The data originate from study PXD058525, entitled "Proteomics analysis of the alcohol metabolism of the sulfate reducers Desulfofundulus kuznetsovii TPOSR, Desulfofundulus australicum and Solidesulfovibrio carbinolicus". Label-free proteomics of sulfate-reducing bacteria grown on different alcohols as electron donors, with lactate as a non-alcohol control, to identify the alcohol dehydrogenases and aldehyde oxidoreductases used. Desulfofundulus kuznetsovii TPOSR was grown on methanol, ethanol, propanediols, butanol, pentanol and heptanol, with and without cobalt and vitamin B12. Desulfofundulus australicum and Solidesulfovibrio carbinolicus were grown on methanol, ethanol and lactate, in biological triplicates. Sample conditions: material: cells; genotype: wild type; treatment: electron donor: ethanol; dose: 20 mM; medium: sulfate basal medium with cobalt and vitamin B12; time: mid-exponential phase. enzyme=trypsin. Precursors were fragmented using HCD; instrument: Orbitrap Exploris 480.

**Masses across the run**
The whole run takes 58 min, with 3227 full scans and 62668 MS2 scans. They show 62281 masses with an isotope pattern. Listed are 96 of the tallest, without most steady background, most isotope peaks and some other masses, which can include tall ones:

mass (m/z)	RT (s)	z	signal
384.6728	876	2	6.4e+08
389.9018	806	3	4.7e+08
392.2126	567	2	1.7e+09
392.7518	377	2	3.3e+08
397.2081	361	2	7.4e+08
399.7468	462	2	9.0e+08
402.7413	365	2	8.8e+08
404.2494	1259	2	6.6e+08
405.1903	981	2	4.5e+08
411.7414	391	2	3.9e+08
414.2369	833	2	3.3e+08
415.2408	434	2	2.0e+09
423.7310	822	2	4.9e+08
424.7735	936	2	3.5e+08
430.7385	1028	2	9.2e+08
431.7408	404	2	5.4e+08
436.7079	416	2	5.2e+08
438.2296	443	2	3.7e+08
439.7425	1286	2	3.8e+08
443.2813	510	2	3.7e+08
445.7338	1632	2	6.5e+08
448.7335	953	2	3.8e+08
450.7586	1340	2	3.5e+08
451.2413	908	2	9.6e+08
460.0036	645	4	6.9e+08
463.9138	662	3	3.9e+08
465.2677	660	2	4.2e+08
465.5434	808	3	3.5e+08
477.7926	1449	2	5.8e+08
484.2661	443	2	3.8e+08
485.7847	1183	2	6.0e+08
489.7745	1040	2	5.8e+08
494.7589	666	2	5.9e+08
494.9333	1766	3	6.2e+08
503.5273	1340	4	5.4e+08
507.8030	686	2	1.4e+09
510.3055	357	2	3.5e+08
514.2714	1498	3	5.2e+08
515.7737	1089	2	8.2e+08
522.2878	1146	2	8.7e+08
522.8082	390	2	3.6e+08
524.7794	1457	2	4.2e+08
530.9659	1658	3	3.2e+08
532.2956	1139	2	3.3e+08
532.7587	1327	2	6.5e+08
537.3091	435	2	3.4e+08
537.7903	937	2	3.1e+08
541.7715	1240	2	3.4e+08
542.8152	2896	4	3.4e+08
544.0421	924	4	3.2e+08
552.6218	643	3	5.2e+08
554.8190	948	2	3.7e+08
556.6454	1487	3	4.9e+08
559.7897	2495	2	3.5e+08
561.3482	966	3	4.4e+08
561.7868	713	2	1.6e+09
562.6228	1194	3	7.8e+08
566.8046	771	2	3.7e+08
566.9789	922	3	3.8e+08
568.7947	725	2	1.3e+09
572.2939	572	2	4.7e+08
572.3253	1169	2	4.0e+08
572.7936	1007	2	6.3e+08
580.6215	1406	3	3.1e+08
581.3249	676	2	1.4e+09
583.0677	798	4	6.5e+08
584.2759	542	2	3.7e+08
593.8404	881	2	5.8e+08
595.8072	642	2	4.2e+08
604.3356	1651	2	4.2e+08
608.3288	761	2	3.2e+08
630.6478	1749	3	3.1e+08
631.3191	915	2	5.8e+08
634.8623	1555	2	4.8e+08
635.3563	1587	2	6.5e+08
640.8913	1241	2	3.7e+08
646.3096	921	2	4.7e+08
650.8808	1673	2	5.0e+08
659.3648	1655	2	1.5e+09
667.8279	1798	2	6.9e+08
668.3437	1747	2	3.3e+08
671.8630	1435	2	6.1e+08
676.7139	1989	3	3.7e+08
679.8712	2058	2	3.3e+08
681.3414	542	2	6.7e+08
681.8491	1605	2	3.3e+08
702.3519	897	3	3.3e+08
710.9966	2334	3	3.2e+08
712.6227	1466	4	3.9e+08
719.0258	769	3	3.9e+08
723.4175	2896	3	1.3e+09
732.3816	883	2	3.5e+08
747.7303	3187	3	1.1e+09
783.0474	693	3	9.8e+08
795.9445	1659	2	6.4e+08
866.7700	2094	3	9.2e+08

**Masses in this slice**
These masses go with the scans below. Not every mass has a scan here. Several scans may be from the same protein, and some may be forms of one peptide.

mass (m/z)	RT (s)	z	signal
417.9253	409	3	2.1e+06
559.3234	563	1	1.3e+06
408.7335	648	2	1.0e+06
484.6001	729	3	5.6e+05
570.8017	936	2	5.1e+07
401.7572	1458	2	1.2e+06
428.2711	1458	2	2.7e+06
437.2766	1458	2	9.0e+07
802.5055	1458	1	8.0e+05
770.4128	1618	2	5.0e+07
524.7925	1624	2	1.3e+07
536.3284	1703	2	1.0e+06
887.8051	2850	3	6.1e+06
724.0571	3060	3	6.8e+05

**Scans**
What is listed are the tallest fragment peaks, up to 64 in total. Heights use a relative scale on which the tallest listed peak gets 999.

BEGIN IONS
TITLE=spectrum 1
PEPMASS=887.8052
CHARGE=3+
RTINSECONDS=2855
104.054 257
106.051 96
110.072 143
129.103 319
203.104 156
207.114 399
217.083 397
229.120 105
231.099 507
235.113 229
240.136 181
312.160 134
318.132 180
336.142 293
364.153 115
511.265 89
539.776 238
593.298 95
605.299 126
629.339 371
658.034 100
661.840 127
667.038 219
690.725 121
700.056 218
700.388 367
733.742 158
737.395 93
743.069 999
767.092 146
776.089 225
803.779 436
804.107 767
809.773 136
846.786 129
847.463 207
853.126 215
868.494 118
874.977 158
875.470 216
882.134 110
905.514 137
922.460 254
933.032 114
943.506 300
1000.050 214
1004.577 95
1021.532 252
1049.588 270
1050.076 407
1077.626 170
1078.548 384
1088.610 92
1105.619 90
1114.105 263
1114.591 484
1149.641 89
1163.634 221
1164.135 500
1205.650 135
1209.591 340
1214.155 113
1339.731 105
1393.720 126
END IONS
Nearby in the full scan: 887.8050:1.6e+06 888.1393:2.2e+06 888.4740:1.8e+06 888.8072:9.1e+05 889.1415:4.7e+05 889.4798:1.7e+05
Peak identities:
  1164.135 b21 2+ isotope
  207.114 a2
  217.083 y2-H2O
  1078.548 b10
  1209.591 b11
  943.506 b17 2+
  336.142 y3
  1049.588 b19 2+
  1114.105 b20 2+
  104.054 M immonium
  922.460 b8
  1021.532 b9
  539.776 b10 2+
  235.113 b2
  1163.634 b21 2+
  1000.050 b18 2+
  318.132 y3-H2O
  874.977 b16 2+
  110.072 H immonium
  809.773 y22 3+
  1205.650 b22-NH3 2+
  661.840 b12 2+
  605.299 b11 2+
  1393.720 b13
  364.153 b3
  1214.155 b22 2+
  882.134 precursor-NH3 3+
  1339.731 y12
  106.051 y1
  593.298 b5
  1149.641 y21 2+
  511.265 b9 2+
Assignment: SFEKTDTLVGMIAKVQHLVEVTES
Reliability: confident
From: 50S ribosomal protein L30 (C3Y92_14860, A0A4P6HMZ5, Solidesulfovibrio carbinolicus)

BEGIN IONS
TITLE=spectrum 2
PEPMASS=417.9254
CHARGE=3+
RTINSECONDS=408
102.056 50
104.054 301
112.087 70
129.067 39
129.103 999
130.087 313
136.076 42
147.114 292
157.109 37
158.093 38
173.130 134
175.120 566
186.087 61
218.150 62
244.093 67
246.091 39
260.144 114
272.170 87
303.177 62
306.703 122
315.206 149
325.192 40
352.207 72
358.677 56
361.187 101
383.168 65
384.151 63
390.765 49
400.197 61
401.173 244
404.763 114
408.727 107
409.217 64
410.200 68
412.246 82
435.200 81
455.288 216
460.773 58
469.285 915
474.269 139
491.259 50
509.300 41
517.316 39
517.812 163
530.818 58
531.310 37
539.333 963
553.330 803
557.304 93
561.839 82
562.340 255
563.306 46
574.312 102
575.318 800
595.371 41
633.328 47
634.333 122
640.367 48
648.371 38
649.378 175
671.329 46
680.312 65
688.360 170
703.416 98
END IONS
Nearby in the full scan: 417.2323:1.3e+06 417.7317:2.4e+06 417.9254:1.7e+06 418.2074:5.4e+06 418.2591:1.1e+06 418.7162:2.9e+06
Peak identities:
  129.103 y1-H2O
  469.285 b8 2+
  553.330 b10 2+
  130.087 y1-NH3
  147.114 y1
  517.812 b9 2+
  315.206 y3
  306.703 b5 2+
  404.763 b7 2+
  412.246 precursor-NH3 3+
  112.087 R-NH3 immonium
  218.150 y2
  460.773 b8-NH3 2+
  102.056 E immonium
  640.367 y6
  509.300 b9-NH3 2+
  595.371 b5-NH3
Assignment: RVLSRPVEPAK
Reliability: confident
From: Sensory/regulatory protein RpfC (C3Y92_08115, A0A4P6HJY6, Solidesulfovibrio carbinolicus)
Probably co-isolated: MKTIADR [z=2] - y1 175.120, b2 260.144, y3 361.187, y4 474.269, y5 575.318, y6 703.416

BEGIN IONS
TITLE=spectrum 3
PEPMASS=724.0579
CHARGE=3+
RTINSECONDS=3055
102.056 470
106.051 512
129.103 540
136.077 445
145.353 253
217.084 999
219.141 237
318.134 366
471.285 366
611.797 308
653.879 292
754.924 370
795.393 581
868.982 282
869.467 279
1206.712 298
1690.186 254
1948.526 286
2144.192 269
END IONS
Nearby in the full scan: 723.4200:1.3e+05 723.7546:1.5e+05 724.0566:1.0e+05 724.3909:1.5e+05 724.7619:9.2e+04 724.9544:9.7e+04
Peak identities: no ion series assigned
Assignment: unassigned

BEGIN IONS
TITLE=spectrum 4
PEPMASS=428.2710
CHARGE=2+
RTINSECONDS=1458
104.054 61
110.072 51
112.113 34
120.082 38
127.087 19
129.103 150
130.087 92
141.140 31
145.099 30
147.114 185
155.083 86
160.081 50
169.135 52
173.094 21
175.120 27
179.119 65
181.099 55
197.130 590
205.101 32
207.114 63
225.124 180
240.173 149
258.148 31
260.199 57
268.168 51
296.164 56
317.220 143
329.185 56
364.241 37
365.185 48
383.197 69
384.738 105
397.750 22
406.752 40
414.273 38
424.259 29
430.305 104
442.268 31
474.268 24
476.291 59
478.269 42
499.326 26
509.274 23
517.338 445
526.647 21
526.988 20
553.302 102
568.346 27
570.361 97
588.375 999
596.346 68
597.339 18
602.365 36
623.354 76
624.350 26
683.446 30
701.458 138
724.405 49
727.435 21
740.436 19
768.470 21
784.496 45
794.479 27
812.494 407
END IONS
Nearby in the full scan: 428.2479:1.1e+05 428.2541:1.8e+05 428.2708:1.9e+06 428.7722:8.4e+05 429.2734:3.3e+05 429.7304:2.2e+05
Peak identities:
  588.375 y6
  197.130 internal T(-h2o)L
  517.338 y5
  147.114 y1
  129.103 y1-H2O
  240.173 a3
  317.220 y3
  701.458 y7
  430.305 y4
  570.361 y6-H2O
  130.087 y1-NH3
  155.083 b2
  596.346 b7
  179.119 internal T(-h2o)L-H2O
  260.199 y2
  329.185 internal ASLG
  169.135 internal T(-h2o)L-CO
  268.168 b3
  784.496 y8
  258.148 internal SLG
  683.446 y7-H2O
  568.346 a7
  499.326 y5-H2O
  127.087 a2
Assignment: AT(-h2o)LASLGLK
Reliability: fairly confident
From: 50S ribosomal protein L30 (C3Y92_14860, A0A4P6HMZ5, Solidesulfovibrio carbinolicus)

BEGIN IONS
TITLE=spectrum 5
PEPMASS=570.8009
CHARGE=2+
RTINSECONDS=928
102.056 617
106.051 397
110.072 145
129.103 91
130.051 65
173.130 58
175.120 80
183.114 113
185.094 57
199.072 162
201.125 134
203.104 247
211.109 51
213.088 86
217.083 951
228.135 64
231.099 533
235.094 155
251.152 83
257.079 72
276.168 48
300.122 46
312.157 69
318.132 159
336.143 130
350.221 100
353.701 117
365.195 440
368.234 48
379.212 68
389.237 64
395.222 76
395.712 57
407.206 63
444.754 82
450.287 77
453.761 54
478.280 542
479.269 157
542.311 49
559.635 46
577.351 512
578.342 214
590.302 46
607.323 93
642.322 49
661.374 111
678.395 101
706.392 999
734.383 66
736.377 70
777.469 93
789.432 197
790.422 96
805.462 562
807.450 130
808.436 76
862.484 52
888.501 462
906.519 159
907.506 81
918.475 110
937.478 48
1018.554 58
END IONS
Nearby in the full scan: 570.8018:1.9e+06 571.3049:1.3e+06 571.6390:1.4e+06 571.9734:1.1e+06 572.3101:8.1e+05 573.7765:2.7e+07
Compared with scan 1, this peptide measures about 1520.81 Da lighter. Recurring here: that scan's y1 and y3. Moved by the same mass, divided by the ion's charge: scan 1's b20 2+ to 353.701 (b6 2+ here), b22 2+ to 453.761 (b8 2+ here).
Peak identities:
  706.392 b6
  217.083 y2-H2O
  102.056 E immonium
  805.462 b7
  478.280 b4
  231.099 internal TE
  577.351 b5
  888.501 b8-H2O
  365.195 b3
  106.051 y1
  203.104 internal TE-CO
  906.519 b8
  318.132 y3-H2O
  235.094 y2
  110.072 H immonium
  201.125 internal VT
  336.143 y3
  353.701 b6 2+
  183.114 internal VT-H2O
  678.395 a6
  350.221 internal HLV
  777.469 a7
  213.088 internal TE-H2O
  251.152 internal HL
  444.754 b8-H2O 2+
  450.287 a4
  379.212 internal QHL
  228.135 b2
  173.130 internal VT-CO
  453.761 b8 2+
  211.109 b2-NH3
Assignment: VQHLVEVTES
Reliability: confident
From: 50S ribosomal protein L30 (C3Y92_14860, A0A4P6HMZ5, Solidesulfovibrio carbinolicus)

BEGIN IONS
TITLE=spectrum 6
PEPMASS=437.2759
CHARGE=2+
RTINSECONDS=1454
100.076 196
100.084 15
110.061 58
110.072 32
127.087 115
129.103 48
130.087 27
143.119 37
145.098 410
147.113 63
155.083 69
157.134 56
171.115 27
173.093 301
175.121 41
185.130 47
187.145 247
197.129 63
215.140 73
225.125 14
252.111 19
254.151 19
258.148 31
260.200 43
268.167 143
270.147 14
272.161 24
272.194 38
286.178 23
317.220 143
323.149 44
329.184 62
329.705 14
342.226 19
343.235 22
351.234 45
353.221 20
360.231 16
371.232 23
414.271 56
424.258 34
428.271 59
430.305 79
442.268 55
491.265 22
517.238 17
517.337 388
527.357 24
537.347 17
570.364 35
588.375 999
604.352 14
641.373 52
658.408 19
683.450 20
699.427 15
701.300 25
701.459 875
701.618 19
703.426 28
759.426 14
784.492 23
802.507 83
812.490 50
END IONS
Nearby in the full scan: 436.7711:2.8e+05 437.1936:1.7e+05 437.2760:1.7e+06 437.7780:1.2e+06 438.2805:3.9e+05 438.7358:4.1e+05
Against scan 4, this peptide measures about 18.01 Da heavier. The peaks in common include scan 4's y1, y2, y3, y4, y5, y6 and y7. Moved by the same mass: that scan's b2 to 173.093, b3 to 286.178, y8 to 802.507.
Peak identities:
  588.375 y6
  701.459 y7
  145.098 a2
  517.337 y5
  173.093 b2
  187.145 internal TL-CO
  268.167 b3-H2O
  317.220 y3
  802.507 y8
  430.305 y4
  215.140 internal TL
  155.083 b2-H2O
  147.113 y1
  197.129 internal TL-H2O
  329.184 internal ASLG
  428.271 precursor-H2O 2+
  157.134 internal LA-CO
  129.103 y1-H2O
  185.130 internal LA
  351.234 y7 2+
  260.200 y2
  143.119 internal LG-CO
  570.364 y6-H2O
  258.148 internal SLG
  130.087 y1-NH3
  171.115 internal LG
  272.161 internal LAS
  784.492 y8-H2O
  286.178 b3
  371.232 internal SLGL
  683.450 y7-H2O
  342.226 y7-H2O 2+
  254.151 internal LAS-H2O
Assignment: ATLASLGLK
Reliability: confident
From: 50S ribosomal protein L30 (C3Y92_14860, A0A4P6HMZ5, Solidesulfovibrio carbinolicus)

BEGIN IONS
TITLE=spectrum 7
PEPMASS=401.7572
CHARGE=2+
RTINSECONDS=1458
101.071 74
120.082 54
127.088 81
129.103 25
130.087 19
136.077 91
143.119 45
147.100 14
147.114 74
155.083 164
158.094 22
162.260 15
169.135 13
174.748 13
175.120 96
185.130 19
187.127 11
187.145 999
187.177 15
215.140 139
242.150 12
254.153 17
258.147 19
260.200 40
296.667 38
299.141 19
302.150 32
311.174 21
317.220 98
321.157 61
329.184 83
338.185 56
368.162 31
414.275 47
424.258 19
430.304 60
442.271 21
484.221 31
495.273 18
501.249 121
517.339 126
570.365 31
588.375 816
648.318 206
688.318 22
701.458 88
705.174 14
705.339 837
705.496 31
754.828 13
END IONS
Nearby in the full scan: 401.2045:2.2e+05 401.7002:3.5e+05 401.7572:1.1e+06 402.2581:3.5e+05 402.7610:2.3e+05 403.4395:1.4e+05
Compared with scan 6, this peptide measures about 71.04 Da lighter. The two peak together, so the shorter may have broken off the longer in the ion source. The peaks in common include scan 6's y1, y2, y3, y4, y5, y6 and y7. Shifted by that mass: scan 6's b3 to 215.140 (b2 here).
Peak identities:
  187.145 a2
  588.375 y6
  215.140 b2
  517.339 y5
  317.220 y3
  701.458 y7
  329.184 internal ASLG
  147.114 y1
  430.304 y4
  260.200 y2
  570.365 y6-H2O
  129.103 y1-H2O
  185.130 internal LA
  258.147 internal SLG
  130.087 y1-NH3
Assignment: TLASLGLK
Reliability: confident
From: 50S ribosomal protein L30 (C3Y92_14860, A0A4P6HMZ5, Solidesulfovibrio carbinolicus)

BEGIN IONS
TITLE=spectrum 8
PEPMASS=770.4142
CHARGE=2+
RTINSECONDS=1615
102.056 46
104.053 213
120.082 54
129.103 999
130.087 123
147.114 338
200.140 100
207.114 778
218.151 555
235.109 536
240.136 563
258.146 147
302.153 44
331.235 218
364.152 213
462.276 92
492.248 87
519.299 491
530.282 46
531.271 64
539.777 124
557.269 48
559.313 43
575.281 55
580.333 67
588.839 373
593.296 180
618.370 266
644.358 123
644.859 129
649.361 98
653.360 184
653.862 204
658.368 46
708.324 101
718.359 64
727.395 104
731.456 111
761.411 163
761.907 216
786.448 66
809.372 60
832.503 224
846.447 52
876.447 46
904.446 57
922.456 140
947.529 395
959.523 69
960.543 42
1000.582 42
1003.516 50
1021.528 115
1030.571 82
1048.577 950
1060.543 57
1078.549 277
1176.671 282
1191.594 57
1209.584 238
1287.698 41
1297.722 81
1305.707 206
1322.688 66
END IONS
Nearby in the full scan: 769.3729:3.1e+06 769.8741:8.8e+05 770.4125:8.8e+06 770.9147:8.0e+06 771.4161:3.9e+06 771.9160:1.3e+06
Against scan 1, the neutral mass is about 1121.58 Da lighter. Shared peaks include scan 1's b2, b3, b5, b8, b9, b10, b10 2+ and b11. Shifted by that mass, divided by the ion's charge: that scan's y12 to 218.151 (y2 here), y21 2+ to 588.839 (y11 2+ here).
Peak identities:
  129.103 y1-H2O
  1048.577 y10
  207.114 a2
  240.136 internal EK-H2O
  218.151 y2
  235.109 b2
  519.299 y5
  947.529 y9
  588.839 y11 2+
  147.114 y1
  1176.671 y11
  1078.549 b10
  618.370 y6
  1209.584 b11
  832.503 y8
  331.235 y3
  761.907 precursor-H2O 2+ isotope
  104.053 M immonium
  364.152 b3
  1305.707 y12
  653.862 y12 2+ isotope
  653.360 y12 2+
  593.296 b5
  761.411 precursor-H2O 2+
  258.146 internal EK
  922.456 b8
  644.859 y12-H2O 2+ isotope
  539.777 b10 2+
  130.087 y1-NH3
  644.358 y12-H2O 2+
  1021.528 b9
  731.456 y7
  708.324 b6
  200.140 y2-H2O
  462.276 y4
  492.248 b4
  1030.571 y10-H2O
  809.372 b7
  1060.543 b10-H2O
  904.446 b8-H2O
  575.281 b5-H2O
  120.082 F immonium
  1003.516 b9-H2O
  102.056 E immonium
  302.153 internal GMI
  1287.698 y12-H2O
Assignment: SFEKTDTLVGMIAK
Reliability: confident
From: 50S ribosomal protein L30 (C3Y92_14860, A0A4P6HMZ5, Solidesulfovibrio carbinolicus)

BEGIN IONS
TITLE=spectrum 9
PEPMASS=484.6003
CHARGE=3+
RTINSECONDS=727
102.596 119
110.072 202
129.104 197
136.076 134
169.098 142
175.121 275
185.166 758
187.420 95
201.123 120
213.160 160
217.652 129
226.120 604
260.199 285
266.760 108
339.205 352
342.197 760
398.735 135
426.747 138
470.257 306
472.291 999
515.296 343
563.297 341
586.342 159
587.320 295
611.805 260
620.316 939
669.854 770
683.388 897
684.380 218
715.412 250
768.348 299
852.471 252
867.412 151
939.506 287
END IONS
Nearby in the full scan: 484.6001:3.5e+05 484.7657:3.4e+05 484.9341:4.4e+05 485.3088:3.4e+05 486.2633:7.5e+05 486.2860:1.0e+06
Peak identities:
  472.291 y4
  620.316 y10 2+
  669.854 y11 2+
  185.166 a2
  563.297 y9 2+
  470.257 y8 2+
  587.320 y5
  939.506 y8
  175.121 y1
  611.805 y10-NH3 2+
  852.471 y7
  715.412 y6
  110.072 H immonium
  213.160 b2
  426.747 y7 2+
  201.123 internal TV
Assignment: IVNWSHKDPTVR
Reliability: confident
From: Mechanosensitive ion channel protein (C3Y92_04125, A0A4P6HH79, Solidesulfovibrio carbinolicus)

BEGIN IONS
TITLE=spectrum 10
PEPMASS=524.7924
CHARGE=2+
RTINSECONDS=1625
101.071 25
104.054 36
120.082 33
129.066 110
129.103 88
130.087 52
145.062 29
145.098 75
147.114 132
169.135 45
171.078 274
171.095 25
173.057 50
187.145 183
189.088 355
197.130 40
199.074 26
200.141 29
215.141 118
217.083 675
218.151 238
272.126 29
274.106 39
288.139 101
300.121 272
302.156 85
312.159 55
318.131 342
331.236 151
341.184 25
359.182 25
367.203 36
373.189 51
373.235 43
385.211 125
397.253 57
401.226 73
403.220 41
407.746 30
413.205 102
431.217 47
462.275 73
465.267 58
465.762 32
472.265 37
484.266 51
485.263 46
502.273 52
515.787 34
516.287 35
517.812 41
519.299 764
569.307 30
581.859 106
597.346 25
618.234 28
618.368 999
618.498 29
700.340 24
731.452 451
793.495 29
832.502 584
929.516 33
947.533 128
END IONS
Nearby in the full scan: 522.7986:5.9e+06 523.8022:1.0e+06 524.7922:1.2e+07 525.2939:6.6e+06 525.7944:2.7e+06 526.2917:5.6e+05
Compared with scan 8, the neutral mass is about 491.24 Da lighter. The peaks in common include that scan's y2, y3, y4, y5, y6, y7, y8 and y9. Moved by the same mass: that scan's b6 to 217.083 (b2 here), b7 to 318.131 (b3 here), b8 to 431.217 (b4 here).
Peak identities:
  618.368 y6
  519.299 y5
  217.083 b2
  832.502 y8
  731.452 y7
  189.088 a2
  318.131 b3
  300.121 b3-H2O
  218.151 y2
  187.145 internal TL-CO
  331.236 y3
  147.114 y1
  947.533 y9
  215.141 internal TL
  413.205 b4-H2O
  288.139 internal VGM
  129.103 y1-H2O
  302.156 internal GMI
  462.275 y4
  401.226 internal LVGM
  465.267 y9-H2O 2+
  502.273 y5-NH3
  130.087 y1-NH3
  431.217 b4
  403.220 a4
  197.130 internal TL-H2O
  104.054 M immonium
  516.287 precursor-H2O 2+ isotope
  515.787 precursor-H2O 2+
  929.516 y9-H2O
  407.746 y8-H2O 2+
  200.141 y2-H2O
  199.074 b2-H2O
  700.340 b7-H2O
Assignment: TDTLVGMIAK
Reliability: confident
From: 50S ribosomal protein L30 (C3Y92_14860, A0A4P6HMZ5, Solidesulfovibrio carbinolicus)

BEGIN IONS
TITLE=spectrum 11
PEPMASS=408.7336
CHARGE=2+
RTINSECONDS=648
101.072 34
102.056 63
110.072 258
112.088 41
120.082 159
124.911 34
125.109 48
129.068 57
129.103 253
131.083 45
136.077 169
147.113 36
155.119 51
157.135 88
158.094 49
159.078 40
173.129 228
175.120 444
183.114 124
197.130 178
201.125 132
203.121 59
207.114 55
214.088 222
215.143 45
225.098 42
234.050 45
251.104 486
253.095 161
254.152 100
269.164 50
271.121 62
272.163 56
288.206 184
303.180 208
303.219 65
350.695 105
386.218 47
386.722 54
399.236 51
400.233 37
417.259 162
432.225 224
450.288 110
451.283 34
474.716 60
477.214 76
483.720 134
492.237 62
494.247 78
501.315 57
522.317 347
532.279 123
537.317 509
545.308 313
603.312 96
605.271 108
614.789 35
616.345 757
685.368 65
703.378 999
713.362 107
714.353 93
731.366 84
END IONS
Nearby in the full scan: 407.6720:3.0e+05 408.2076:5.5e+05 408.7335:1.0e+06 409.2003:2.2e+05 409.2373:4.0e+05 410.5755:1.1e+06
Peak identities:
  703.378 y6
  616.345 y5
  175.120 y1
  545.308 y4
  173.129 a2
  432.225 y3
  303.180 y2
  201.125 b2
  183.114 b2-H2O
  254.152 b3-H2O
  685.368 y6-H2O
  102.056 E immonium
  272.163 b3
  158.094 y1-NH3
  112.088 R-NH3 immonium
  101.072 Q immonium
Assignment: LSALEQR
Reliability: confident
From: Mechanosensitive ion channel protein (C3Y92_04125, A0A4P6HH79, Solidesulfovibrio carbinolicus)

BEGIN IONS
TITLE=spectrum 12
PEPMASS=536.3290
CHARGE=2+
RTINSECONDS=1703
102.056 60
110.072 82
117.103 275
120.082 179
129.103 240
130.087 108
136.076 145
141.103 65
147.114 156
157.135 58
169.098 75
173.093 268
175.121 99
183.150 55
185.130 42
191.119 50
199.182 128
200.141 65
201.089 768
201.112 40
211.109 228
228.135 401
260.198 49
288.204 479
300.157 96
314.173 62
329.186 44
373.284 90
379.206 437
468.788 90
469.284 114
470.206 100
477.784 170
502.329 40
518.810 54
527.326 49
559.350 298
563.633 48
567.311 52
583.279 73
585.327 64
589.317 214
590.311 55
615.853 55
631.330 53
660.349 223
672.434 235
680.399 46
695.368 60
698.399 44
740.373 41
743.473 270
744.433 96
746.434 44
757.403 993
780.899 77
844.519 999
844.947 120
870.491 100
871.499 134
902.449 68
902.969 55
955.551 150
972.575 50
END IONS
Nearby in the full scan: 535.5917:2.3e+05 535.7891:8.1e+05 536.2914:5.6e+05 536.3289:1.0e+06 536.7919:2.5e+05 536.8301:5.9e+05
Peak identities:
  844.519 y8
  228.135 b2
  559.350 y5
  743.473 y7
  129.103 y1-H2O
  672.434 y6
  211.109 b2-NH3
  477.784 y9-H2O 2+
  147.114 y1
  955.551 y9-NH3
  130.087 y1-NH3
  300.157 internal IGE
  373.284 y3
  200.141 a2
  102.056 E immonium
  972.575 y9
  260.198 y2
  527.326 precursor-H2O 2+
  329.186 b3
  502.329 y4
Assignment: VQTAIGELLK
Reliability: confident
From: Sensory/regulatory protein RpfC (C3Y92_08115, A0A4P6HJY6, Solidesulfovibrio carbinolicus)
Probably co-isolated: AELPAWDIR [z=2] - y1 175.121, b2 201.089, y2 288.204, b3 314.173, y4 589.317, y5 660.349, y6 757.403, y7 870.491

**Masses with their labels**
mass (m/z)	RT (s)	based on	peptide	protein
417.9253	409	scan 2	RVLSRPVEPAK	Sensory/regulatory protein RpfC (A0A4P6HJY6)
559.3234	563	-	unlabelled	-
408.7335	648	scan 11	LSALEQR	Mechanosensitive ion channel protein (A0A4P6HH79)
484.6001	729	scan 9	IVNWSHKDPTVR	Mechanosensitive ion channel protein (A0A4P6HH79)
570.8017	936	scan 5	VQHLVEVTES	50S ribosomal protein L30 (A0A4P6HMZ5)
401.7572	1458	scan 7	TLASLGLK	50S ribosomal protein L30 (A0A4P6HMZ5)
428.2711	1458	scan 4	AT(-h2o)LASLGLK	50S ribosomal protein L30 (A0A4P6HMZ5)
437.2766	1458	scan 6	ATLASLGLK	50S ribosomal protein L30 (A0A4P6HMZ5)
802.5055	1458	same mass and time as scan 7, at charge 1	TLASLGLK	50S ribosomal protein L30 (A0A4P6HMZ5)
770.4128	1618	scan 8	SFEKTDTLVGMIAK	50S ribosomal protein L30 (A0A4P6HMZ5)
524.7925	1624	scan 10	TDTLVGMIAK	50S ribosomal protein L30 (A0A4P6HMZ5)
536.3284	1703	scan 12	VQTAIGELLK	Sensory/regulatory protein RpfC (A0A4P6HJY6)
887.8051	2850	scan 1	SFEKTDTLVGMIAKVQHLVEVTES	50S ribosomal protein L30 (A0A4P6HMZ5)
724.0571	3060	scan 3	unlabelled	-

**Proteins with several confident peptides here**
- Scans 1, 4, 5, 6, 7, 8 and 10: 6 peptides of 50S ribosomal protein L30 (C3Y92_14860, A0A4P6HMZ5, Solidesulfovibrio carbinolicus). These scans cover residues 21-29 and 36-59 of its 59 residues.
- Scans 2 and 12: 2 peptides of Sensory/regulatory protein RpfC (C3Y92_08115, A0A4P6HJY6, Solidesulfovibrio carbinolicus). These scans cover residues 795-805 and 910-919 of its 919 residues.
- Scans 9 and 11: 2 peptides of Mechanosensitive ion channel protein (C3Y92_04125, A0A4P6HH79, Solidesulfovibrio carbinolicus). These scans cover residues 662-673 and 794-800 of its 818 residues.